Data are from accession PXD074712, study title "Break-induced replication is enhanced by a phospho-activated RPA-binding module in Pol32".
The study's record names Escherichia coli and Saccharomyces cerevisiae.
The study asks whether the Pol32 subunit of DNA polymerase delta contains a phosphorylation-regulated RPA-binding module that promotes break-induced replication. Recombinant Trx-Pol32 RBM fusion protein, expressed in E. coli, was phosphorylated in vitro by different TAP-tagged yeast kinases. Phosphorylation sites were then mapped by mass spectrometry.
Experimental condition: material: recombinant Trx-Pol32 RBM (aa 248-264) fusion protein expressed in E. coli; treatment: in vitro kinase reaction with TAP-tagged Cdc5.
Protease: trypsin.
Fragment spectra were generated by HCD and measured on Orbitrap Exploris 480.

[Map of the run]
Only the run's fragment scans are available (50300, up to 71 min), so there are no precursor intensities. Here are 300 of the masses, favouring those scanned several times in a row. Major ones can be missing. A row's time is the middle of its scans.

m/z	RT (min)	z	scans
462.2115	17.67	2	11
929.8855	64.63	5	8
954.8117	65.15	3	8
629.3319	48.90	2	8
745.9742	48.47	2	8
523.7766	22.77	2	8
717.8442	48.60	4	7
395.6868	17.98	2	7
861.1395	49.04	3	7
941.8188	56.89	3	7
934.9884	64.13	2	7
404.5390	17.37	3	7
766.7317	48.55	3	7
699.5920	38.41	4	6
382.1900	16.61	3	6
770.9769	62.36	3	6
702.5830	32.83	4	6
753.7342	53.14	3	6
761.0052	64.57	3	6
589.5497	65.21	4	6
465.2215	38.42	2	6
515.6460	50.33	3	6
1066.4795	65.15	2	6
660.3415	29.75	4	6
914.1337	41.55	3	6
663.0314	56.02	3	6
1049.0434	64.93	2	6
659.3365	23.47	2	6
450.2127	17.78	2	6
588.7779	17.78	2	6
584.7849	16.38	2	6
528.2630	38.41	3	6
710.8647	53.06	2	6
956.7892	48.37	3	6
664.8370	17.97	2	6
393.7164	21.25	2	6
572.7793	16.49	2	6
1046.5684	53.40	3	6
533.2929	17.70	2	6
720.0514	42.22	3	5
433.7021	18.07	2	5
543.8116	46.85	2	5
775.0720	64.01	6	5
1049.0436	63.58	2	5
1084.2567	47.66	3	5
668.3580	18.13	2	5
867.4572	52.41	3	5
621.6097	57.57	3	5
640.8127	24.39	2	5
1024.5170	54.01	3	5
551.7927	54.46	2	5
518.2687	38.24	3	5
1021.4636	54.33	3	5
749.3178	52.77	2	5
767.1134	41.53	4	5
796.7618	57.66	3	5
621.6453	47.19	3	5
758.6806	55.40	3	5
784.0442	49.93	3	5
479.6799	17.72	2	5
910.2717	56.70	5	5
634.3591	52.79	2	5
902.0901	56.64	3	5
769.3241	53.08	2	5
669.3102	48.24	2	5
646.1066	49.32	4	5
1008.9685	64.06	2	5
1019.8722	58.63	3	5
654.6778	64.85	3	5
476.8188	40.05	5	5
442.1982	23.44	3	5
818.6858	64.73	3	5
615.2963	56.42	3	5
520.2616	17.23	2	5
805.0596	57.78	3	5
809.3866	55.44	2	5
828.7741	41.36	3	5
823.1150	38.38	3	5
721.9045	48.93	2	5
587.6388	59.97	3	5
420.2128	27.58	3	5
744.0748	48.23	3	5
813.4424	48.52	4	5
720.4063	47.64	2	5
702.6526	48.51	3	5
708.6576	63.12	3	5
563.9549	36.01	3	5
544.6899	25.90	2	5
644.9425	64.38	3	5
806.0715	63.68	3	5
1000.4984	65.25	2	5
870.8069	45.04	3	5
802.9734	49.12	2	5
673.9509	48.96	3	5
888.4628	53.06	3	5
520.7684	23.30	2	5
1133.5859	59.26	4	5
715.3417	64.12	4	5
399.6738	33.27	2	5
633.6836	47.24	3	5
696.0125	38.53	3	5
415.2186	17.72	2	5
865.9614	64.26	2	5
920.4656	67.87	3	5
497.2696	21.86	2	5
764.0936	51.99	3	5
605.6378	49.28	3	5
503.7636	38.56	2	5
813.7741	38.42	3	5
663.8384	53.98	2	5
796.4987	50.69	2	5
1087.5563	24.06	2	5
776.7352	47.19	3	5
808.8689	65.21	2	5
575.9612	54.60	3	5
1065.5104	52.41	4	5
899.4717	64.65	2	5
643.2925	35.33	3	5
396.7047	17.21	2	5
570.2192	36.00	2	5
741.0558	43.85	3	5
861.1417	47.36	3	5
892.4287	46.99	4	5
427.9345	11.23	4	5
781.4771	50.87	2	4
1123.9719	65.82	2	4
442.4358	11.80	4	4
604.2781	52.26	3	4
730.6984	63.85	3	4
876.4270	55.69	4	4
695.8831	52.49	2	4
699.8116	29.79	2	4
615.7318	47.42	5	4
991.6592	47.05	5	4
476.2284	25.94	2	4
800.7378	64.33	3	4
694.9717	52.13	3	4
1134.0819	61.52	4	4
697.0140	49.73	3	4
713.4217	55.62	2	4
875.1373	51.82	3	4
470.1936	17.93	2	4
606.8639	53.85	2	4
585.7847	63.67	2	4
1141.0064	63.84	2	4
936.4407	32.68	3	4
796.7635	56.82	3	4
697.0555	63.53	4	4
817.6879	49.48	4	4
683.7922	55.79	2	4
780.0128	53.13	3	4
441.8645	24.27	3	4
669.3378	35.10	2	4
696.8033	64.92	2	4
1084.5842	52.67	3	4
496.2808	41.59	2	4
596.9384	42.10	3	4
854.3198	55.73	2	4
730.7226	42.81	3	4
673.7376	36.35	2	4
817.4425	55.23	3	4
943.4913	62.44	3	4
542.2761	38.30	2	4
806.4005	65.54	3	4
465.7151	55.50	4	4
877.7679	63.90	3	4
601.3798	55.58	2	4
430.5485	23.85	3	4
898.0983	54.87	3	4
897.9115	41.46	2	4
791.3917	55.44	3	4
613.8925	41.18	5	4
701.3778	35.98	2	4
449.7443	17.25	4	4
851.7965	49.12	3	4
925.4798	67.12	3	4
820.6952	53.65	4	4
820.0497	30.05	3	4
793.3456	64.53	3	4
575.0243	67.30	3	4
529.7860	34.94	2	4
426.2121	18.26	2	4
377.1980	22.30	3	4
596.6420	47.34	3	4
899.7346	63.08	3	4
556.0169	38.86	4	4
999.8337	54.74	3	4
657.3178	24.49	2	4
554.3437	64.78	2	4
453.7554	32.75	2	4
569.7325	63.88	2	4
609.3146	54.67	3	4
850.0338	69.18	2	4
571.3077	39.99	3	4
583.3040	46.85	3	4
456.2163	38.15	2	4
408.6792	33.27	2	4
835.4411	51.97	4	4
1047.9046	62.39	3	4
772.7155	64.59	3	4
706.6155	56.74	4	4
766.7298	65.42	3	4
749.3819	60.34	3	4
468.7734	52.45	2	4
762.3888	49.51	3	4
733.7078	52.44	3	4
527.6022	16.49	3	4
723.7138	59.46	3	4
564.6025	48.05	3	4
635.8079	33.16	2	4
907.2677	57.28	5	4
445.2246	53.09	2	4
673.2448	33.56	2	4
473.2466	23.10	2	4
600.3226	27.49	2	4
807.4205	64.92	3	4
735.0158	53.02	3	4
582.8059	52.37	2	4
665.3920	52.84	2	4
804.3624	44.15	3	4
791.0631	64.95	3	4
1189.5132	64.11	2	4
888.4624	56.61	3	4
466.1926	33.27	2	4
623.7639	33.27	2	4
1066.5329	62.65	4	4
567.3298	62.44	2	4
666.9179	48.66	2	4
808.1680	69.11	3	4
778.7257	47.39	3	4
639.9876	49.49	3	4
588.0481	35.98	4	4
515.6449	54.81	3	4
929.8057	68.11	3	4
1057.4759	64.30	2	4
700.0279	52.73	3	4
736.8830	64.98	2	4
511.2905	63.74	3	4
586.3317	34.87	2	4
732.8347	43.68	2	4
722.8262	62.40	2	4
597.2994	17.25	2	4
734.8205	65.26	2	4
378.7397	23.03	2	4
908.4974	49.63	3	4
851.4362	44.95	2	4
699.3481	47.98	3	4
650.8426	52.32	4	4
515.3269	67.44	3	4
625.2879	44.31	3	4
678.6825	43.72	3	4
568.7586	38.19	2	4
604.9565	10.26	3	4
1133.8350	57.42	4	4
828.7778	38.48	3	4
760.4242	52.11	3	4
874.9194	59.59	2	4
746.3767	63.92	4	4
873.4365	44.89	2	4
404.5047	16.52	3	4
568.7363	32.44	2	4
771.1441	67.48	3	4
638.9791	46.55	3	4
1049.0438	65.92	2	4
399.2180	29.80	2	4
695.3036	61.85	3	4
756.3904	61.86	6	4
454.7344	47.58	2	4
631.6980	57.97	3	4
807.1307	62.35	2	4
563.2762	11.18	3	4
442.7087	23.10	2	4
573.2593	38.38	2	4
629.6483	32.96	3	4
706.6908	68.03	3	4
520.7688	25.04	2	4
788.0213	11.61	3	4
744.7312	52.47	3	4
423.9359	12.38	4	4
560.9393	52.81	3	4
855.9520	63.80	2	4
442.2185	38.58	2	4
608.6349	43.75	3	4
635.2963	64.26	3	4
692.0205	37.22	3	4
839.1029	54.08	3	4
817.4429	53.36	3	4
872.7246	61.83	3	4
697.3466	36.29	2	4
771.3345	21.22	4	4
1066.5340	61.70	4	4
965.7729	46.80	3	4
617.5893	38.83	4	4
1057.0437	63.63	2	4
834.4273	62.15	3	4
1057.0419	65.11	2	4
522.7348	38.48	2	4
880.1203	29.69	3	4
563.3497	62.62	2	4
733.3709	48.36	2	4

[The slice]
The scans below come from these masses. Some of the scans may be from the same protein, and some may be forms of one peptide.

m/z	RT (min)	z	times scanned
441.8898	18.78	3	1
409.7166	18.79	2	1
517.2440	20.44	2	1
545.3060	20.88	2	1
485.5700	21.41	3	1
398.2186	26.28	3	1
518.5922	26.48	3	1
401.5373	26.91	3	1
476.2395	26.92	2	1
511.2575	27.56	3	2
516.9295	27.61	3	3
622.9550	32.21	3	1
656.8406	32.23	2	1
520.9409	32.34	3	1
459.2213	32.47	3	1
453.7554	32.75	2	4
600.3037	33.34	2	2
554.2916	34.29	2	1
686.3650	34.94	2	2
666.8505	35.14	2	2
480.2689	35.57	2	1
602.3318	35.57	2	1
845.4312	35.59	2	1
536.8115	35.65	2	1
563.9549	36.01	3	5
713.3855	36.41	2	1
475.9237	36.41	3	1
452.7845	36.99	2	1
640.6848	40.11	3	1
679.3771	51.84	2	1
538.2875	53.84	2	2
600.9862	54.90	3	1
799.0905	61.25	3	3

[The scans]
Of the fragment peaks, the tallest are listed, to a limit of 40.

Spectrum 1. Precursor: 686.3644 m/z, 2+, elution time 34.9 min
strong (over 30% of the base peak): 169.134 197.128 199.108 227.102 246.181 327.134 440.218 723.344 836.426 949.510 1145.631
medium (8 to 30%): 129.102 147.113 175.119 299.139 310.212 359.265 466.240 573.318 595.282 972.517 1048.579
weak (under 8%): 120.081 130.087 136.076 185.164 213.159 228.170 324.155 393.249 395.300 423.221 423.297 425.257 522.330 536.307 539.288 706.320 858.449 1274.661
Ranked matches:
#1 PEPVLLQEYQR 0.99
Source protein: Phosphoenolpyruvate-dependent phosphotransferase system (ptsP, P37177)
Peak assignments:
* 136.076 = imm(Y)
* 169.134 = internal PV-CO
* 175.119 = y1
* 185.164 = internal VL-CO
* 197.128 = internal PV
* 199.108 = a2
* 213.159 = internal VL
* 227.102 = b2
* 310.212 = internal PVL
* 324.155 = b3
* 423.221 = b4
* 423.297 = internal PVLL
* 466.240 = y3
* 536.307 = b5
* 573.318 = y9²⁺
* 595.282 = y4
* 706.320 = y5-NH3
* 723.344 = y5
* 836.426 = y6
* 949.510 = y7
* 1048.579 = y8
* 1145.631 = y9
* 1274.661 = y10

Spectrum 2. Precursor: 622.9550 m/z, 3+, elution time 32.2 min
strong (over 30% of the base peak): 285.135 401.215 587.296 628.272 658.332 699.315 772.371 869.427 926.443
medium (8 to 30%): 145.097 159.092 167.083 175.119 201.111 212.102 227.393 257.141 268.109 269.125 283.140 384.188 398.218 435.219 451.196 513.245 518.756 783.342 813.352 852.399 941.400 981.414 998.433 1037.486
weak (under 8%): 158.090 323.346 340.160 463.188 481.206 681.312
Ranked matches:
#1 FHLDDANQGPNAWPER 0.99
Source protein: Phosphoenolpyruvate-dependent phosphotransferase system (ptsP, P37177)
Peak assignments:
* 158.090 = y1-NH3
* 159.092 = imm(W)
* 175.119 = y1
* 201.111 = y3²⁺
* 212.102 = internal PN
* 257.141 = a2
* 269.125 = internal GPN
* 283.140 = internal QGP
* 285.135 = b2
* 340.160 = internal GPNA
* 384.188 = y3-NH3
* 398.218 = b3
* 401.215 = y3
* 435.219 = y7²⁺
* 481.206 = internal HLDD
* 513.245 = b4
* 518.756 = y9-H2O²⁺
* 587.296 = y4
* 628.272 = b5
* 658.332 = y5
* 699.315 = b6
* 772.371 = y6
* 813.352 = b7
* 852.399 = y7-NH3
* 869.427 = y7
* 926.443 = y8
* 941.400 = b8
* 981.414 = b9-NH3
* 998.433 = b9
* 1037.486 = y9-NH3

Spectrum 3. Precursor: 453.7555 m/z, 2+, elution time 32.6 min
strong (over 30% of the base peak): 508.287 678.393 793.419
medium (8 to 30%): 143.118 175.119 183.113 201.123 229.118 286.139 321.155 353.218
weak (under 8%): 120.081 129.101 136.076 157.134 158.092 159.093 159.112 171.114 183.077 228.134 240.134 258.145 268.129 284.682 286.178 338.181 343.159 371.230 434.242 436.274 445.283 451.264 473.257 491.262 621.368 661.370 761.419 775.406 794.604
Ranked matches:
#1 IDGIGLYR 0.99
Source protein: Phosphoenolpyruvate-dependent phosphotransferase system (ptsP, P37177)
Peak assignments:
* 136.076 = imm(Y)
* 143.118 = internal GI-CO
* 158.092 = y1-NH3
* 171.114 = internal GI
* 175.119 = y1
* 201.123 = a2
* 228.134 = internal GIG
* 229.118 = b2
* 258.145 = a3
* 268.129 = b3-H2O
* 286.139 = b3
* 321.155 = y2-NH3
* 338.181 = y2
* 343.159 = internal DGIG
* 434.242 = y3-NH3
* 451.264 = y3
* 491.262 = y4-NH3
* 508.287 = y4
* 621.368 = y5
* 661.370 = y6-NH3
* 678.393 = y6
* 775.406 = y7-H2O
* 793.419 = y7

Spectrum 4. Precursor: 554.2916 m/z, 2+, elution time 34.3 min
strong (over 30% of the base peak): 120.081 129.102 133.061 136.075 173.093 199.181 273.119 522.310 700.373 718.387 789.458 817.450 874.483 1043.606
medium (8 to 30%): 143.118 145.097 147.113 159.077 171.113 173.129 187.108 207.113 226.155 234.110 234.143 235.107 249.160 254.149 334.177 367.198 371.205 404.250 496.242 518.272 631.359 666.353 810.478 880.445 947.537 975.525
Ranked matches:
#1 RVDFISVGTN 0.99
Source protein: Phosphoenolpyruvate-dependent phosphotransferase system (ptsP, P37177)
Peak assignments:
* 120.081 = imm(F)
* 133.061 = y1
* 234.110 = y2
* 273.119 = y3-H2O
* 371.205 = b3
* 518.272 = b4
* 631.359 = b5
* 700.373 = b6-H2O
* 718.387 = b6
* 789.458 = a7
* 817.450 = b7
* 874.483 = b8
* 947.537 = a9
* 975.525 = b9

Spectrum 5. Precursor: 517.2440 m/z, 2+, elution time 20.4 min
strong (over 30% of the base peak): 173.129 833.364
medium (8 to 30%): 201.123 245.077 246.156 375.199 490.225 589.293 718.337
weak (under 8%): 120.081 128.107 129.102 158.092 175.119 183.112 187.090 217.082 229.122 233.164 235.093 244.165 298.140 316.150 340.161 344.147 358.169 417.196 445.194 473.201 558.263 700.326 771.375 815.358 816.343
Ranked matches:
#1 SLDEVDEAR 0.99
Source protein: Phosphoenolpyruvate-dependent phosphotransferase system (ptsP, P37177)
Peak assignments:
* 158.092 = y1-NH3
* 173.129 = a2
* 175.119 = y1
* 183.112 = b2-H2O
* 201.123 = b2
* 217.082 = internal DE-CO
* 245.077 = internal DE
* 246.156 = y2
* 298.140 = b3-H2O
* 316.150 = b3
* 344.147 = internal DEV
* 358.169 = y3-NH3
* 375.199 = y3
* 417.196 = a4
* 445.194 = b4
* 473.201 = y4-NH3
* 490.225 = y4
* 589.293 = y5
* 700.326 = y6-H2O
* 718.337 = y6
* 815.358 = y7-H2O
* 816.343 = y7-NH3
* 833.364 = y7

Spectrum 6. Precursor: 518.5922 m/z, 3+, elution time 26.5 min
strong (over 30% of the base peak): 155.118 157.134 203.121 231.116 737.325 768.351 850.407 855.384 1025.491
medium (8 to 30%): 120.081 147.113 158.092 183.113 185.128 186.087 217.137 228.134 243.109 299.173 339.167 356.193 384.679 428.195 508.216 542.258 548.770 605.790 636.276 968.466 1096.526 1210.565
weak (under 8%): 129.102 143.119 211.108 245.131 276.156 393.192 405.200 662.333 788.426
Ranked matches:
#1 VMLNAGLSPEHEEK 0.99
Source protein: Phosphoenolpyruvate-dependent phosphotransferase system (ptsP, P37177)
Peak assignments:
* 129.102 = y1-H2O
* 147.113 = y1
* 158.092 = internal NA-CO
* 186.087 = internal NA
* 203.121 = a2
* 217.137 = internal ML-CO
* 228.134 = internal LN
* 231.116 = b2
* 243.109 = internal NAG
* 245.131 = internal ML
* 276.156 = y2
* 299.173 = internal LNA
* 356.193 = internal LNAG
* 384.679 = y6²⁺
* 405.200 = y3
* 428.195 = y7²⁺
* 542.258 = y4
* 548.770 = y10²⁺
* 605.790 = y11²⁺
* 662.333 = y12²⁺
* 768.351 = y6
* 855.384 = y7
* 968.466 = y8
* 1025.491 = y9
* 1096.526 = y10
* 1210.565 = y11

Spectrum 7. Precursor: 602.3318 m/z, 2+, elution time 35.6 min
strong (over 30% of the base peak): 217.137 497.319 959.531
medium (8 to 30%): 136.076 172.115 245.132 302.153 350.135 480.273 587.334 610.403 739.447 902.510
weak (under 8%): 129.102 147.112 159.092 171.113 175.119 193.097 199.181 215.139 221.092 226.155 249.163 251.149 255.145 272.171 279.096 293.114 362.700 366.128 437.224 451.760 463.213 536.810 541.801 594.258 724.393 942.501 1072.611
Ranked matches:
#1 MIGYEIPKPR 0.99
Source protein: Phosphoenolpyruvate-dependent phosphotransferase system (ptsP, P37177)
Peak assignments:
* 136.076 = imm(Y)
* 171.113 = internal IG
* 175.119 = y1
* 193.097 = internal GY-CO
* 217.137 = a2
* 221.092 = internal GY
* 226.155 = internal PK
* 245.132 = b2
* 255.145 = y2-NH3
* 272.171 = y2
* 293.114 = internal YE
* 302.153 = b3
* 350.135 = internal GYE
* 451.760 = y7²⁺
* 480.273 = y8²⁺
* 497.319 = y4
* 536.810 = y9²⁺
* 594.258 = b5
* 610.403 = y5
* 739.447 = y6
* 902.510 = y7
* 942.501 = y8-NH3
* 959.531 = y8
* 1072.611 = y9

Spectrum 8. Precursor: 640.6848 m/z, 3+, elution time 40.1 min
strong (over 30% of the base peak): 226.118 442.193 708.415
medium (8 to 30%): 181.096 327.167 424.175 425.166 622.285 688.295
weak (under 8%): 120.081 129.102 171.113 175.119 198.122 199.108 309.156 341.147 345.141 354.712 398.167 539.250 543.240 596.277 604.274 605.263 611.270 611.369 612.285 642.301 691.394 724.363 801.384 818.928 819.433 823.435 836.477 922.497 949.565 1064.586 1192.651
Ranked matches:
#1 LGIPTVM(ox)GADIQPSVLHR 0.99
Source protein: Phosphoenolpyruvate-dependent phosphotransferase system (ptsP, P37177)
Peak assignments:
* 171.113 = b2
* 175.119 = y1
* 354.712 = y6²⁺
* 611.369 = y5
* 691.394 = y6-NH3
* 708.415 = y6
* 818.928 = y15²⁺
* 836.477 = y7
* 949.565 = y8
* 1064.586 = y9
* 1192.651 = y11

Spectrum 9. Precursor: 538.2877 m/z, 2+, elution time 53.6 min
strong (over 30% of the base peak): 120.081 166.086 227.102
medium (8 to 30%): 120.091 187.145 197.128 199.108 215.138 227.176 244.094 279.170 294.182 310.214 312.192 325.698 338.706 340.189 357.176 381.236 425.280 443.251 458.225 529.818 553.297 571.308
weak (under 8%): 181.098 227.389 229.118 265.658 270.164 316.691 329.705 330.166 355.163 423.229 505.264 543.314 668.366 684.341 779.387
Ranked matches:
#1 ITLDQPEIF 0.99
Source protein: Phosphoenolpyruvate-dependent phosphotransferase system (ptsP, P37177)
Peak assignments:
* 120.081 = imm(F)
* 166.086 = y1
* 187.145 = a2
* 197.128 = b2-H2O
* 199.108 = internal PE-CO
* 215.138 = b2
* 227.102 = internal PE
* 229.118 = internal LD
* 244.094 = internal DQ
* 279.170 = y2
* 310.214 = b3-H2O
* 330.166 = internal TLD
* 340.189 = internal PEI
* 355.163 = internal QPE
* 357.176 = internal LDQ
* 443.251 = b4
* 458.225 = internal TLDQ
* 505.264 = y4
* 543.314 = a5
* 553.297 = b5-H2O
* 571.308 = b5
* 668.366 = b6
* 779.387 = b7-H2O

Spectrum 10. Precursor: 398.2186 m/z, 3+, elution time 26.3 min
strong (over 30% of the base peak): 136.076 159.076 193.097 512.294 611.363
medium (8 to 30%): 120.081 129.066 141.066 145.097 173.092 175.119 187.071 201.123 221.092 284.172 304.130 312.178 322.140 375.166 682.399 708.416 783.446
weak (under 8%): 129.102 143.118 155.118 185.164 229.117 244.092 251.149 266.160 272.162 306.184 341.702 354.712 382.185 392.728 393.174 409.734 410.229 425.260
Against scan 8, this peptide measures about 727.40 Da lighter. Shared peaks include scan 8's y1, y5, y6 and y6²⁺.
Ranked matches:
#1 GADIQPSVLHR 0.98
Source protein: Phosphoenolpyruvate-dependent phosphotransferase system (ptsP, P37177)
Peak assignments:
* 129.066 = b2
* 175.119 = y1
* 244.092 = b3
* 306.184 = y5²⁺
* 312.178 = y2
* 354.712 = y6²⁺
* 409.734 = y7-H2O²⁺
* 410.229 = y7-NH3²⁺
* 425.260 = y3
* 611.363 = y5
* 708.416 = y6

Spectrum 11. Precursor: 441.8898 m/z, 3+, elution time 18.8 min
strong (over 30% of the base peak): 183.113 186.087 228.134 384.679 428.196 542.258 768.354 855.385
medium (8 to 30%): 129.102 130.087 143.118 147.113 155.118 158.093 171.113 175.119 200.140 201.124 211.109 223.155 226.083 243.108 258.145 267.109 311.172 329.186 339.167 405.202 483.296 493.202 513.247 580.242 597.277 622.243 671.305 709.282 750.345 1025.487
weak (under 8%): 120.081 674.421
Compared with scan 6, the neutral mass is about 230.11 Da lighter. Recurring here: scan 6's y1, y3, y4, y6, y6²⁺, y7, y7²⁺ and y9.
Ranked matches:
#1 LNAGLSPEHEEK 0.99
Source protein: Phosphoenolpyruvate-dependent phosphotransferase system (ptsP, P37177)
Peak assignments:
* 129.102 = y1-H2O
* 130.087 = y1-NH3
* 143.118 = internal GL-CO
* 147.113 = y1
* 158.093 = internal NA-CO
* 171.113 = internal GL
* 183.113 = internal LS-H2O
* 186.087 = internal NA
* 200.140 = a2
* 201.124 = internal LS
* 211.109 = b2-NH3
* 228.134 = b2
* 243.108 = internal NAG
* 258.145 = y2-H2O
* 267.109 = internal EH
* 339.167 = b4-NH3
* 384.679 = y6²⁺
* 405.202 = y3
* 428.196 = y7²⁺
* 493.202 = internal PEHE
* 513.247 = y9²⁺
* 542.258 = y4
* 597.277 = y11-NH3²⁺
* 622.243 = internal PEHEE
* 671.305 = y5
* 750.345 = y6-H2O
* 768.354 = y6
* 855.385 = y7
* 1025.487 = y9

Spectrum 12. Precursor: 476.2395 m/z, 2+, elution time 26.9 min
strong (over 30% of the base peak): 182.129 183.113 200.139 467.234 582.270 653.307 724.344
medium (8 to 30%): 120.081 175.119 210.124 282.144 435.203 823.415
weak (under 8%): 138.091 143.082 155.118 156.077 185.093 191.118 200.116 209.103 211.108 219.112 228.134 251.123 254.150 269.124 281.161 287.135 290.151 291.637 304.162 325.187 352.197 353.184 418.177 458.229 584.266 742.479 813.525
Ranked matches:
#1 QVAAFMER 0.99
Source protein: Phosphoenolpyruvate-dependent phosphotransferase system (ptsP, P37177)
Peak assignments:
* 120.081 = imm(F)
* 143.082 = internal AA
* 175.119 = y1
* 191.118 = internal AF-CO
* 200.139 = a2
* 210.124 = b2-H2O
* 211.108 = b2-NH3
* 219.112 = internal AF
* 228.134 = b2
* 281.161 = b3-H2O
* 282.144 = b3-NH3
* 287.135 = y2-NH3
* 290.151 = internal AAF
* 291.637 = y4²⁺
* 304.162 = y2
* 352.197 = b4-H2O
* 353.184 = b4-NH3
* 418.177 = y3-NH3
* 435.203 = y3
* 467.234 = precursor-H2O²⁺
* 582.270 = y4
* 653.307 = y5
* 724.344 = y6
* 823.415 = y7

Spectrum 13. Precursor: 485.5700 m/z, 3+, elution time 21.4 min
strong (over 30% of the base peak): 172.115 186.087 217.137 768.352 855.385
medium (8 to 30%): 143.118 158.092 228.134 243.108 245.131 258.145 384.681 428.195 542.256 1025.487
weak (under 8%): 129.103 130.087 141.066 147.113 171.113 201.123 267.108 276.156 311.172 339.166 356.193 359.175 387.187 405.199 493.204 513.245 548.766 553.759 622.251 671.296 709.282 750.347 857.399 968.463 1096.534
Relative to scan 6, the neutral mass is about 99.07 Da lighter. The peaks in common include scan 6's y6, y6²⁺, y7, y7²⁺, y8, y9, y10 and y10²⁺.
Ranked matches:
#1 MLNAGLSPEHEEK 0.99
Source protein: Phosphoenolpyruvate-dependent phosphotransferase system (ptsP, P37177)
Peak assignments:
* 129.103 = y1-H2O
* 130.087 = y1-NH3
* 143.118 = internal GL-CO
* 147.113 = y1
* 158.092 = internal NA-CO
* 171.113 = internal GL
* 186.087 = internal NA
* 201.123 = internal LS
* 217.137 = a2
* 228.134 = internal LN
* 243.108 = internal NAG
* 245.131 = b2
* 258.145 = y2-H2O
* 267.108 = internal EH
* 276.156 = y2
* 356.193 = internal LNAG
* 359.175 = b3
* 384.681 = y6²⁺
* 387.187 = y3-H2O
* 405.199 = y3
* 428.195 = y7²⁺
* 493.204 = internal PEHE
* 513.245 = y9²⁺
* 542.256 = y4
* 548.766 = y10²⁺
* 671.296 = y5
* 750.347 = y6-H2O
* 768.352 = y6
* 855.385 = y7
* 968.463 = y8
* 1025.487 = y9
* 1096.534 = y10

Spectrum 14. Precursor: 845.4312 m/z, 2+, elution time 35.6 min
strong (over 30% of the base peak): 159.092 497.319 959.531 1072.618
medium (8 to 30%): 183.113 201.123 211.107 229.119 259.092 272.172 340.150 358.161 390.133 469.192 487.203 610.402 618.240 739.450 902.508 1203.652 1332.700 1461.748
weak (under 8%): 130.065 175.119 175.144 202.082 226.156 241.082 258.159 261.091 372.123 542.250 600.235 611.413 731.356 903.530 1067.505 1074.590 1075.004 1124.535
Relative to scan 7, the neutral mass is about 486.20 Da heavier. The peaks in common include that scan's y1, y2, y4, y5, y6, y7, y8 and y9.
Ranked matches:
#1 EVEEMIGYEIPKPR 0.99
Source protein: Phosphoenolpyruvate-dependent phosphotransferase system (ptsP, P37177)
Peak assignments:
* 175.119 = y1
* 201.123 = a2
* 211.107 = b2-H2O
* 226.156 = internal PK
* 229.119 = b2
* 241.082 = internal EE-H2O
* 259.092 = internal EE
* 261.091 = internal EM
* 272.172 = y2
* 340.150 = b3-H2O
* 358.161 = b3
* 372.123 = internal EEM-H2O
* 390.133 = internal EEM
* 469.192 = b4-H2O
* 487.203 = b4
* 497.319 = y4
* 600.235 = b5-H2O
* 610.402 = y5
* 618.240 = b5
* 739.450 = y6
* 902.508 = y7
* 959.531 = y8
* 1072.618 = y9
* 1203.652 = y10
* 1332.700 = y11
* 1461.748 = y12

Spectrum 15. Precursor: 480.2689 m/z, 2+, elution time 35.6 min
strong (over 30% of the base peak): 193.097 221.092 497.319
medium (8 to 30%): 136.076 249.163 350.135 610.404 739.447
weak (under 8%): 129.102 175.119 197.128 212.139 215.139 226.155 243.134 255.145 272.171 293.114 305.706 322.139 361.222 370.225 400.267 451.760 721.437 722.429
Against scan 7, this peptide measures about 244.13 Da lighter. The peaks in common include scan 7's y1, y2, y4, y5, y6 and y7²⁺. Shifted by that mass: scan 7's b5 to 350.135 (b3 here).
Ranked matches:
#1 GYEIPKPR 0.99
Source protein: Phosphoenolpyruvate-dependent phosphotransferase system (ptsP, P37177)
Peak assignments:
* 136.076 = imm(Y)
* 175.119 = y1
* 193.097 = a2
* 215.139 = internal EI-CO
* 221.092 = b2
* 226.155 = internal PK
* 243.134 = internal EI
* 249.163 = y4²⁺
* 255.145 = y2-NH3
* 272.171 = y2
* 293.114 = internal YE
* 305.706 = y5²⁺
* 322.139 = a3
* 350.135 = b3
* 361.222 = y6-H2O²⁺
* 370.225 = y6²⁺
* 400.267 = y3
* 451.760 = y7²⁺
* 497.319 = y4
* 610.404 = y5
* 721.437 = y6-H2O
* 739.447 = y6

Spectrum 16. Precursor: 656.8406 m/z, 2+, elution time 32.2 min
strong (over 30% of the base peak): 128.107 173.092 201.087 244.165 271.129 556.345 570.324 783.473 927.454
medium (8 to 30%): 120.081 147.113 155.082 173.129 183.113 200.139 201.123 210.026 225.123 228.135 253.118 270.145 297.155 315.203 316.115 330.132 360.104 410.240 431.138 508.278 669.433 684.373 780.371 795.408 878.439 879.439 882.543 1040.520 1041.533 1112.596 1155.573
Ranked matches:
#1 AEDDVNLPAQLK 0.99
Source protein: Phosphoenolpyruvate-dependent phosphotransferase system (ptsP, P37177)
Peak assignments:
* 147.113 = y1
* 173.092 = a2
* 201.087 = b2
* 297.155 = internal PAQ
* 316.115 = b3
* 330.132 = internal DDV
* 360.104 = internal EDD
* 410.240 = internal LPAQ
* 431.138 = b4
* 556.345 = y5
* 669.433 = y6
* 783.473 = y7
* 882.543 = y8
* 1112.596 = y10

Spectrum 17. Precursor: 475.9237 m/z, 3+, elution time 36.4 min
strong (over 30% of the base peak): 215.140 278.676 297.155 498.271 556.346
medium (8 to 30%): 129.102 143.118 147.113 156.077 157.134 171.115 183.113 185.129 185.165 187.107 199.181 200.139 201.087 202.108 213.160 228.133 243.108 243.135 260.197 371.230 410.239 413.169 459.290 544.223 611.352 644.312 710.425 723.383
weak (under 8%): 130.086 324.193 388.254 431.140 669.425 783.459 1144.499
Against scan 16, this peptide measures about 113.08 Da heavier. Recurring here: that scan's y1, y5, y6 and y7. Moved by the same mass: that scan's b4 to 544.223 (b5 here).
Ranked matches:
#1 LAEDDVNLPAQLK 0.99
Source protein: Phosphoenolpyruvate-dependent phosphotransferase system (ptsP, P37177)
Peak assignments:
* 129.102 = y1-H2O
* 130.086 = y1-NH3
* 147.113 = y1
* 157.134 = a2
* 185.129 = b2
* 260.197 = y2
* 278.676 = y5²⁺
* 297.155 = internal PAQ
* 371.230 = y3-NH3
* 388.254 = y3
* 410.239 = internal LPAQ
* 431.140 = internal AEDD
* 459.290 = y4
* 544.223 = b5
* 556.346 = y5
* 669.425 = y6
* 783.459 = y7

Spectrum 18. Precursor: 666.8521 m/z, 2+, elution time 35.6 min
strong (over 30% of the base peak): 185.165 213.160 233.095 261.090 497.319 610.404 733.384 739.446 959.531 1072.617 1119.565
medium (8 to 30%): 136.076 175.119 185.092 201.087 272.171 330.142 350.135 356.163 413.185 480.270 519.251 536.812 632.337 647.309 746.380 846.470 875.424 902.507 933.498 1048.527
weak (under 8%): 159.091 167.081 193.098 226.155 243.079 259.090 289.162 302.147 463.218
Relative to scan 7, this peptide measures about 129.04 Da heavier. The peaks in common include scan 7's y4, y5, y6, y7, y8, y8²⁺, y9 and y9²⁺.
Ranked matches:
#1 EMIGYEIPKPR 0.99
Source protein: Phosphoenolpyruvate-dependent phosphotransferase system (ptsP, P37177)
Peak assignments:
* 136.076 = imm(Y)
* 175.119 = y1
* 226.155 = internal PK
* 233.095 = a2
* 243.079 = b2-H2O
* 261.090 = b2
* 272.171 = y2
* 350.135 = internal GYE
* 356.163 = b3-H2O
* 413.185 = b4-H2O
* 463.218 = internal IGYE
* 480.270 = y8²⁺
* 497.319 = y4
* 536.812 = y9²⁺
* 610.404 = y5
* 739.446 = y6
* 902.507 = y7
* 959.531 = y8
* 1072.617 = y9

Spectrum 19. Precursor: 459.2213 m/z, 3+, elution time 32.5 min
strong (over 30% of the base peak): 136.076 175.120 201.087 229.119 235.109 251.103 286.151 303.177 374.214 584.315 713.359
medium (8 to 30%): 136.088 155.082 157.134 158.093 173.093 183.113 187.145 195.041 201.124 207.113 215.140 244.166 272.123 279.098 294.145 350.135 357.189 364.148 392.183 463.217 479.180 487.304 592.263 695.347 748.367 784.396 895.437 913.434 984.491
Ranked matches:
#1 IDYAEAEN(-nh3)LAQR 0.75
Source protein: Phosphoenolpyruvate-dependent phosphotransferase system (ptsP, P37177), if the peptide is right
Peak assignments:
* 136.076 = imm(Y)
* 158.093 = y1-NH3
* 173.093 = internal AE-CO
* 175.120 = y1
* 201.087 = internal AE
* 201.124 = a2
* 207.113 = internal YA-CO
* 229.119 = b2
* 235.109 = internal YA
* 251.103 = internal DY-CO
* 272.123 = internal AEA
* 279.098 = internal DY
* 286.151 = y2-NH3
* 303.177 = y2
* 350.135 = internal DYA
* 357.189 = y6²⁺
* 364.148 = internal YAE
* 374.214 = y3
* 392.183 = b3
* 463.217 = b4
* 479.180 = internal DYAE
* 487.304 = y4
* 584.315 = y5
* 592.263 = b5
* 695.347 = y6-H2O
* 713.359 = y6
* 784.396 = y7
* 895.437 = y8-H2O
* 913.434 = y8
* 984.491 = y9

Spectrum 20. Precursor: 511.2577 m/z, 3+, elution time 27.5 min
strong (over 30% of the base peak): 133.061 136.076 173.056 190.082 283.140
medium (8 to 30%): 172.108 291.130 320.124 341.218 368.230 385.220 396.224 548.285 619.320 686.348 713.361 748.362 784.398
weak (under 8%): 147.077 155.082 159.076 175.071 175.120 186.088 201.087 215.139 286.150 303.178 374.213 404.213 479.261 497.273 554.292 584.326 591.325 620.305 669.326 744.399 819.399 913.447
Ranked matches:
#1 RIDYAEAEN(-nh3)LAQR 0.40
Source protein: Phosphoenolpyruvate-dependent phosphotransferase system (ptsP, P37177), if the peptide is right
Peak assignments:
* 136.076 = imm(Y)
* 175.120 = y1
* 286.150 = y2-NH3
* 303.178 = y2
* 374.213 = y3
* 385.220 = b3
* 548.285 = b4
* 584.326 = y5
* 591.325 = a5
* 619.320 = b5
* 713.361 = y6
* 748.362 = b6
* 784.398 = y7
* 819.399 = b7
* 913.447 = y8

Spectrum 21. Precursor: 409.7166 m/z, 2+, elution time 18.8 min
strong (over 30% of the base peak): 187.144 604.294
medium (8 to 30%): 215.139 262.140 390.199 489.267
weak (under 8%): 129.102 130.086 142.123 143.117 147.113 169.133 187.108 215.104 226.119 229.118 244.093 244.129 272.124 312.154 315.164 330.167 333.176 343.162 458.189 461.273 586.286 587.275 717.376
Ranked matches:
#1 TLDVGADK 0.99
Source protein: Phosphoenolpyruvate-dependent phosphotransferase system (ptsP, P37177)
Peak assignments:
* 129.102 = y1-H2O
* 130.086 = y1-NH3
* 147.113 = y1
* 187.108 = internal DV-CO
* 187.144 = a2
* 215.104 = internal DV
* 215.139 = b2
* 229.118 = internal LD
* 244.093 = internal GAD
* 244.129 = y2-H2O
* 262.140 = y2
* 272.124 = internal DVG
* 312.154 = b3-H2O
* 315.164 = y3-H2O
* 330.167 = b3
* 333.176 = y3
* 343.162 = internal DVGA
* 390.199 = y4
* 489.267 = y5
* 586.286 = y6-H2O
* 604.294 = y6
* 717.376 = y7

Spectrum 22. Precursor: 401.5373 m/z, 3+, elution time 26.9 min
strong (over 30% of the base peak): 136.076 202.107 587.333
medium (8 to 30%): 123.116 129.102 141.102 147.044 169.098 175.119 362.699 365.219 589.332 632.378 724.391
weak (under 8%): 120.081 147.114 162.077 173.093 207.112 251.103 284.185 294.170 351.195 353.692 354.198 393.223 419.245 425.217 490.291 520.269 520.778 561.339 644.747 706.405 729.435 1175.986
Ranked matches:
#1 YDSLHPAMLR 0.99
Source protein: Phosphoenolpyruvate-dependent phosphotransferase system (ptsP, P37177)
Peak assignments:
* 136.076 = imm(Y)
* 141.102 = internal PA-CO
* 169.098 = internal PA
* 175.119 = y1
* 251.103 = a2
* 294.170 = y5²⁺
* 362.699 = y6²⁺
* 419.245 = y3
* 520.269 = y9²⁺
* 587.333 = y5
* 724.391 = y6

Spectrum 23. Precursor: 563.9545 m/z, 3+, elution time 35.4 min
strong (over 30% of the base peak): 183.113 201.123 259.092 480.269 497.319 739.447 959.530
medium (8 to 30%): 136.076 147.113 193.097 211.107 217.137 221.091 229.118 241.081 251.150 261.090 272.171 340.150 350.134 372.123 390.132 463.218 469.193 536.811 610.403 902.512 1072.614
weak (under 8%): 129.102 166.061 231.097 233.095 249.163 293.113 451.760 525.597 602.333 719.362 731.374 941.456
Same neutral mass as scan 14, at another charge and at about the same time. Shared peaks include that scan's b2, y2, y4, y5, y6, y7, y8 and y9.
Ranked matches:
#1 EVEEMIGYEIPKPR 0.99
Source protein: Phosphoenolpyruvate-dependent phosphotransferase system (ptsP, P37177)
Peak assignments:
* 136.076 = imm(Y)
* 193.097 = internal GY-CO
* 201.123 = a2
* 211.107 = b2-H2O
* 221.091 = internal GY
* 229.118 = b2
* 231.097 = internal EE-CO
* 233.095 = internal EM-CO
* 241.081 = internal EE-H2O
* 249.163 = y4²⁺
* 259.092 = internal EE
* 261.090 = internal EM
* 272.171 = y2
* 293.113 = internal YE
* 340.150 = b3-H2O
* 350.134 = internal GYE
* 372.123 = internal EEM-H2O
* 390.132 = internal EEM
* 451.760 = y7²⁺
* 463.218 = internal IGYE
* 469.193 = b4-H2O
* 480.269 = y8²⁺
* 497.319 = y4
* 536.811 = y9²⁺
* 602.333 = y10²⁺
* 610.403 = y5
* 731.374 = y12²⁺
* 739.447 = y6
* 902.512 = y7
* 959.530 = y8
* 1072.614 = y9

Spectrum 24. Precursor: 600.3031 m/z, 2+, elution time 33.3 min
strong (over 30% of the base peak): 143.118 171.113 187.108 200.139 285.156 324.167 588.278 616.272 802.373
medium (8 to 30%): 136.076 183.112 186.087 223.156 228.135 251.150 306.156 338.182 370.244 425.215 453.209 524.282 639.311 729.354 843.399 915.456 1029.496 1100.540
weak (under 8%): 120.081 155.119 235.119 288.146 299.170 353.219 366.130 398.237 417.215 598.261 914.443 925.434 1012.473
Ranked matches:
#1 VANIYDSLHPA 0.90
Source protein: Phosphoenolpyruvate-dependent phosphotransferase system (ptsP, P37177)
Peak assignments:
* 136.076 = imm(Y)
* 143.118 = a2
* 171.113 = b2
* 186.087 = internal AN
* 187.108 = y2
* 200.139 = internal NI-CO
* 223.156 = internal LH-CO
* 228.135 = internal NI
* 235.119 = internal HP
* 251.150 = internal LH
* 285.156 = b3
* 299.170 = internal ANI
* 306.156 = y3-H2O
* 324.167 = y3
* 338.182 = internal SLH
* 366.130 = internal YDS
* 370.244 = a4
* 398.237 = b4
* 453.209 = internal DSLH
* 524.282 = y5
* 639.311 = y6
* 802.373 = y7
* 915.456 = y8
* 1012.473 = y9-NH3
* 1029.496 = y9
* 1100.540 = y10

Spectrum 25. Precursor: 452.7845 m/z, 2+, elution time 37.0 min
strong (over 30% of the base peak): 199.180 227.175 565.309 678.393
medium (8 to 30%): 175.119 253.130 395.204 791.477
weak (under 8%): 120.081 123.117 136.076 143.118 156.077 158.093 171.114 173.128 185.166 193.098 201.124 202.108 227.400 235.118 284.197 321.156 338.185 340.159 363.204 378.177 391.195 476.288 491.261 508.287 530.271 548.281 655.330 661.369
Ranked matches:
#1 ILIGLGYR 0.99
Source protein: Phosphoenolpyruvate-dependent phosphotransferase system (ptsP, P37177)
Peak assignments:
* 136.076 = imm(Y)
* 143.118 = internal IG-CO
* 158.093 = y1-NH3
* 171.114 = internal IG
* 175.119 = y1
* 199.180 = a2
* 227.175 = b2
* 284.197 = internal LIG
* 321.156 = y2-NH3
* 338.185 = y2
* 378.177 = y3-NH3
* 391.195 = internal GLGY
* 395.204 = y3
* 491.261 = y4-NH3
* 508.287 = y4
* 548.281 = y5-NH3
* 565.309 = y5
* 661.369 = y6-NH3
* 678.393 = y6
* 791.477 = y7

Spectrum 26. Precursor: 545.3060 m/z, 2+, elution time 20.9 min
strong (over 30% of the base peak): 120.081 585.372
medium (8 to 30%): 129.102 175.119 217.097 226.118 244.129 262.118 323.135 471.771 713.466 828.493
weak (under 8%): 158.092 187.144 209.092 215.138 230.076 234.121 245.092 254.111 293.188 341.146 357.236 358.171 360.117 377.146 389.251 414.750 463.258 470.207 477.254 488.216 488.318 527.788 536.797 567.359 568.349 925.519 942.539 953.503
Ranked matches:
#1 FNDKPVTLR 0.99
Source protein: Phosphoenolpyruvate-dependent phosphotransferase system (ptsP, P37177)
Peak assignments:
* 120.081 = imm(F)
* 158.092 = y1-NH3
* 175.119 = y1
* 187.144 = internal TL-CO
* 215.138 = internal TL
* 230.076 = internal ND
* 234.121 = a2
* 244.129 = internal DK
* 245.092 = b2-NH3
* 262.118 = b2
* 293.188 = y5²⁺
* 357.236 = y6²⁺
* 358.171 = internal NDK
* 360.117 = b3-NH3
* 377.146 = b3
* 389.251 = y3
* 414.750 = y7²⁺
* 463.258 = y8-NH3²⁺
* 471.771 = y8²⁺
* 488.216 = b4-NH3
* 488.318 = y4
* 536.797 = precursor-NH3²⁺
* 567.359 = y5-H2O
* 568.349 = y5-NH3
* 585.372 = y5
* 713.466 = y6
* 828.493 = y7
* 942.539 = y8

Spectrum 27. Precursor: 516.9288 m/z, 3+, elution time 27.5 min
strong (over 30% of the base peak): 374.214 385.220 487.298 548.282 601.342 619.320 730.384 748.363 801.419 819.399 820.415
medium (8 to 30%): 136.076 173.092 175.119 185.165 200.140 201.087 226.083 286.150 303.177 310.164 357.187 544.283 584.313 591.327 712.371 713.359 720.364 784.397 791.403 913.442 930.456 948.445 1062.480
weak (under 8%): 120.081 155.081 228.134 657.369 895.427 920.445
Ranked matches:
#1 RIDYAEAENLAQR 0.99
Source protein: Phosphoenolpyruvate-dependent phosphotransferase system (ptsP, P37177)
Peak assignments:
* 136.076 = imm(Y)
* 173.092 = internal AE-CO
* 175.119 = y1
* 200.140 = internal NL-CO
* 201.087 = internal AE
* 228.134 = internal NL
* 286.150 = y2-NH3
* 303.177 = y2
* 310.164 = b5²⁺
* 357.187 = y3-NH3
* 374.214 = y3
* 385.220 = b3
* 487.298 = y4
* 548.282 = b4
* 584.313 = y5-NH3
* 591.327 = a5
* 601.342 = y5
* 619.320 = b5
* 712.371 = y6-H2O
* 713.359 = y6-NH3
* 720.364 = a6
* 730.384 = y6
* 748.363 = b6
* 784.397 = y7-NH3
* 791.403 = a7
* 801.419 = y7
* 819.399 = b7
* 913.442 = y8-NH3
* 920.445 = a8
* 930.456 = y8
* 948.445 = b8
* 1062.480 = b9

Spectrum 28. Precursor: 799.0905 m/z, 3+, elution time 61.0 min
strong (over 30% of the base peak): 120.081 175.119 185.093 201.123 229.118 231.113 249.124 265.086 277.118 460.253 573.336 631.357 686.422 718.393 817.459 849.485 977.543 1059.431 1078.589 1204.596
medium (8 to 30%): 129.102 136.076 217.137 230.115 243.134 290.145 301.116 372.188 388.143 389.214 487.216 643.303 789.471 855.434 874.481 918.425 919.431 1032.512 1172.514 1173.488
Relative to scan 4, the neutral mass is about 1287.68 Da heavier. The peaks in common include that scan's b5, b6, b7 and b8.
Ranked matches:
#1 RVDFISVGTNDLTQYILAVDR 0.99
Source protein: Phosphoenolpyruvate-dependent phosphotransferase system (ptsP, P37177)
Peak assignments:
* 120.081 = b2-NH3²⁺
* 136.076 = imm(Y)
* 175.119 = y1
* 201.123 = internal IS
* 229.118 = internal DL
* 230.115 = internal TQ
* 290.145 = y2
* 372.188 = y3-NH3
* 389.214 = y3
* 460.253 = y4
* 573.336 = y5
* 631.357 = b5
* 686.422 = y6
* 718.393 = b6
* 817.459 = b7
* 849.485 = y7
* 855.434 = b15²⁺
* 874.481 = b8
* 977.543 = y8
* 1078.589 = y9
* 1204.596 = b11

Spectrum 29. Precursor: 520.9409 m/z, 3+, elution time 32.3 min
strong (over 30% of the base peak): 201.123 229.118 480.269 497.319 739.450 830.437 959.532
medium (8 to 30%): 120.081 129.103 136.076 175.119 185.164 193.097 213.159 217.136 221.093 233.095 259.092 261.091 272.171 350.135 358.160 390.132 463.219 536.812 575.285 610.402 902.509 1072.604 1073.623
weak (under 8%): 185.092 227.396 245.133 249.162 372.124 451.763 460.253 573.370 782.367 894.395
Compared with scan 23, this peptide measures about 129.04 Da lighter. Recurring here: that scan's y5, y6, y7, y7²⁺, y8, y8²⁺, y9 and y9²⁺.
Ranked matches:
#1 VEEMIGYEIPKPR 0.99
Source protein: Phosphoenolpyruvate-dependent phosphotransferase system (ptsP, P37177)
Peak assignments:
* 136.076 = imm(Y)
* 175.119 = y1
* 193.097 = internal GY-CO
* 201.123 = a2
* 217.136 = internal MI-CO
* 221.093 = internal GY
* 229.118 = b2
* 233.095 = internal EM-CO
* 245.133 = internal MI
* 249.162 = y4²⁺
* 259.092 = internal EE
* 261.091 = internal EM
* 272.171 = y2
* 350.135 = internal GYE
* 358.160 = b3
* 372.124 = internal EEM-H2O
* 390.132 = internal EEM
* 451.763 = y7²⁺
* 463.219 = internal IGYE
* 480.269 = y8²⁺
* 497.319 = y4
* 536.812 = y9²⁺
* 610.402 = y5
* 739.450 = y6
* 902.509 = y7
* 959.532 = y8
* 1072.604 = y9

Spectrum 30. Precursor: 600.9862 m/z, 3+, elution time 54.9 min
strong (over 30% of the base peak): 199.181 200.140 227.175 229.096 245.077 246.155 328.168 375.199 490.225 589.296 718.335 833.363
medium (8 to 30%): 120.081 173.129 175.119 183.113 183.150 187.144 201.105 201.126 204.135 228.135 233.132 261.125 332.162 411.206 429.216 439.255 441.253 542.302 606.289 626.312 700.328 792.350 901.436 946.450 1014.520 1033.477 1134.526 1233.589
Against scan 5, the neutral mass is about 767.46 Da heavier. Recurring here: scan 5's y1, y2, y3, y4, y5, y6 and y7.
Ranked matches:
#1 ILLPMVTSLDEVDEAR 0.99
Source protein: Phosphoenolpyruvate-dependent phosphotransferase system (ptsP, P37177)
Peak assignments:
* 175.119 = y1
* 199.181 = a2
* 227.175 = b2
* 245.077 = internal DE
* 246.155 = y2
* 328.168 = internal PMV
* 332.162 = internal MVT
* 375.199 = y3
* 429.216 = internal PMVT
* 441.253 = internal LPMV
* 490.225 = y4
* 589.296 = y5
* 700.328 = y6-H2O
* 718.335 = y6
* 833.363 = y7
* 946.450 = y8
* 1033.477 = y9
* 1134.526 = y10
* 1233.589 = y11

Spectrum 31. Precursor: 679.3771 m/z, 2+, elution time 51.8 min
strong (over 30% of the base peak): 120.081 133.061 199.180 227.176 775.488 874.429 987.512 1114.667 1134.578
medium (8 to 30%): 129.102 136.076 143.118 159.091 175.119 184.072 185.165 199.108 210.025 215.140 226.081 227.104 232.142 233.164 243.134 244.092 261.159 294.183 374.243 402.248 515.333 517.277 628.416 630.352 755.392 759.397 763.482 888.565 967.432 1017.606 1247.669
Ranked matches:
#1 DQPEIFLIQVR 0.99
Source protein: Phosphoenolpyruvate-dependent phosphotransferase system (ptsP, P37177)
Peak assignments:
* 120.081 = imm(F)
* 175.119 = y1
* 226.081 = b2-H2O
* 244.092 = b2
* 374.243 = internal IFL
* 402.248 = y3
* 515.333 = y4
* 628.416 = y5
* 775.488 = y6
* 888.565 = y7
* 1017.606 = y8
* 1114.667 = y9

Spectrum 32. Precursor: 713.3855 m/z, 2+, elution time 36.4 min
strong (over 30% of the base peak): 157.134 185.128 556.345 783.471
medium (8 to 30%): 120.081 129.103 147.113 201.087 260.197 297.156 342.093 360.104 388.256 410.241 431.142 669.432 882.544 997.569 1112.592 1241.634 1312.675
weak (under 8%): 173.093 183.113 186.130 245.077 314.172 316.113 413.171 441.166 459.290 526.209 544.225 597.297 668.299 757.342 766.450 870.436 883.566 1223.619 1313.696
Same neutral mass as scan 17, at another charge and at about the same time. The peaks in common include scan 17's b5, y1, y2, y3, y4, y5, y6 and y7.
Ranked matches:
#1 LAEDDVNLPAQLK 0.99
Source protein: Phosphoenolpyruvate-dependent phosphotransferase system (ptsP, P37177)
Peak assignments:
* 129.103 = y1-H2O
* 147.113 = y1
* 157.134 = a2
* 173.093 = internal AE-CO
* 185.128 = b2
* 186.130 = b2 isotope
* 201.087 = internal AE
* 245.077 = internal ED
* 260.197 = y2
* 297.156 = internal PAQ
* 314.172 = b3
* 316.113 = internal AED
* 342.093 = internal EDD-H2O
* 360.104 = internal EDD
* 388.256 = y3
* 410.241 = internal LPAQ
* 431.142 = internal AEDD
* 459.290 = y4
* 526.209 = b5-H2O
* 544.225 = b5
* 556.345 = y5
* 669.432 = y6
* 757.342 = b7
* 766.450 = y7-NH3
* 783.471 = y7
* 882.544 = y8
* 997.569 = y9
* 1112.592 = y10
* 1223.619 = y11-H2O
* 1241.634 = y11
* 1312.675 = y12

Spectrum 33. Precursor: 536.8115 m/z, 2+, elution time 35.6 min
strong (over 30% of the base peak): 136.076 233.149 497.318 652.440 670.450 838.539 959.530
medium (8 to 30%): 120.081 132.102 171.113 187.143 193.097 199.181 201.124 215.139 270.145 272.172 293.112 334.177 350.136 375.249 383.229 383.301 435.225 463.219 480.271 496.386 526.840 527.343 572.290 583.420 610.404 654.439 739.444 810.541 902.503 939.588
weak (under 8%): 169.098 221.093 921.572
Compared with scan 15, this peptide measures about 113.09 Da heavier. Shared peaks include that scan's y2, y4, y5 and y6. Shifted by that mass: that scan's b2 to 334.177 (b3 here), b3 to 463.219 (b4 here).
Ranked matches:
#1 IGYEIPKPR 0.99
Source protein: Phosphoenolpyruvate-dependent phosphotransferase system (ptsP, P37177)
Peak assignments:
* 136.076 = imm(Y)
* 171.113 = b2
* 272.172 = y2
* 334.177 = b3
* 350.136 = internal GYE
* 435.225 = a4
* 463.219 = b4
* 480.271 = y8²⁺
* 497.318 = y4
* 610.404 = y5
* 739.444 = y6
* 902.503 = y7
* 959.530 = y8

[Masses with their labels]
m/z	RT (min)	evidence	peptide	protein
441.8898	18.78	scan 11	LNAGLSPEHEEK	ptsP
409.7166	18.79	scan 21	TLDVGADK	ptsP
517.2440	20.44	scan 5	SLDEVDEAR	ptsP
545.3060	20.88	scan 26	FNDKPVTLR	ptsP
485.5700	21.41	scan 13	MLNAGLSPEHEEK	ptsP
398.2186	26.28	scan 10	GADIQPSVLHR	ptsP
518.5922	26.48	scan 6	VMLNAGLSPEHEEK	ptsP
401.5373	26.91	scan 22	YDSLHPAMLR	ptsP
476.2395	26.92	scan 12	QVAAFMER	ptsP
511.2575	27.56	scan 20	RIDYAEAEN(-nh3)LAQR (only a guess)	ptsP, if the peptide is right
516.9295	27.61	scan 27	RIDYAEAENLAQR	ptsP
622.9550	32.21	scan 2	FHLDDANQGPNAWPER	ptsP
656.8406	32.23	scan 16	AEDDVNLPAQLK	ptsP
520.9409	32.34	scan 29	VEEMIGYEIPKPR	ptsP
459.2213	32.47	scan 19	IDYAEAEN(-nh3)LAQR (uncertain)	ptsP, if the peptide is right
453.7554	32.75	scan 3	IDGIGLYR	ptsP
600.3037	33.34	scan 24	VANIYDSLHPA	ptsP
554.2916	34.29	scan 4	RVDFISVGTN	ptsP
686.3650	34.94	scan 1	PEPVLLQEYQR	ptsP
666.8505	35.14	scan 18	EMIGYEIPKPR	ptsP
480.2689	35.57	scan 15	GYEIPKPR	ptsP
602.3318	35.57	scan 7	MIGYEIPKPR	ptsP
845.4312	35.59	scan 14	EVEEMIGYEIPKPR	ptsP
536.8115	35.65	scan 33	IGYEIPKPR	ptsP
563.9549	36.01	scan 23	EVEEMIGYEIPKPR	ptsP
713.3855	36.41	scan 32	LAEDDVNLPAQLK	ptsP
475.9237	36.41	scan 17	LAEDDVNLPAQLK	ptsP
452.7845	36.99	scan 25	ILIGLGYR	ptsP
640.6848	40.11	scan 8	LGIPTVM(ox)GADIQPSVLHR	ptsP
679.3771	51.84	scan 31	DQPEIFLIQVR	ptsP
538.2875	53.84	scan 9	ITLDQPEIF	ptsP
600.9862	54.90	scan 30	ILLPMVTSLDEVDEAR	ptsP
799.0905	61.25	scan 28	RVDFISVGTNDLTQYILAVDR	ptsP

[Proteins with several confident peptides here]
- Scans 1, 2, 3, 4, 5, 6, 7, 8, 9, 10, 11, 12, 13, 14, 15, 16, 17, 18, 21, 22, 23, 24, 25, 26, 27, 28, 29, 30, 31, 32 and 33: 29 peptides of Phosphoenolpyruvate-dependent phosphotransferase system (ptsP, P37177). These scans cover residues 307-322, 364-381, 397-407, 418-430, 437-450, 455-462, 490-506, 527-540, 554-569, 578-591, 611-631, 636-649, 680-687, 705-717 and 730-737 of its 748 residues. Scans 19 and 20 may belong here too.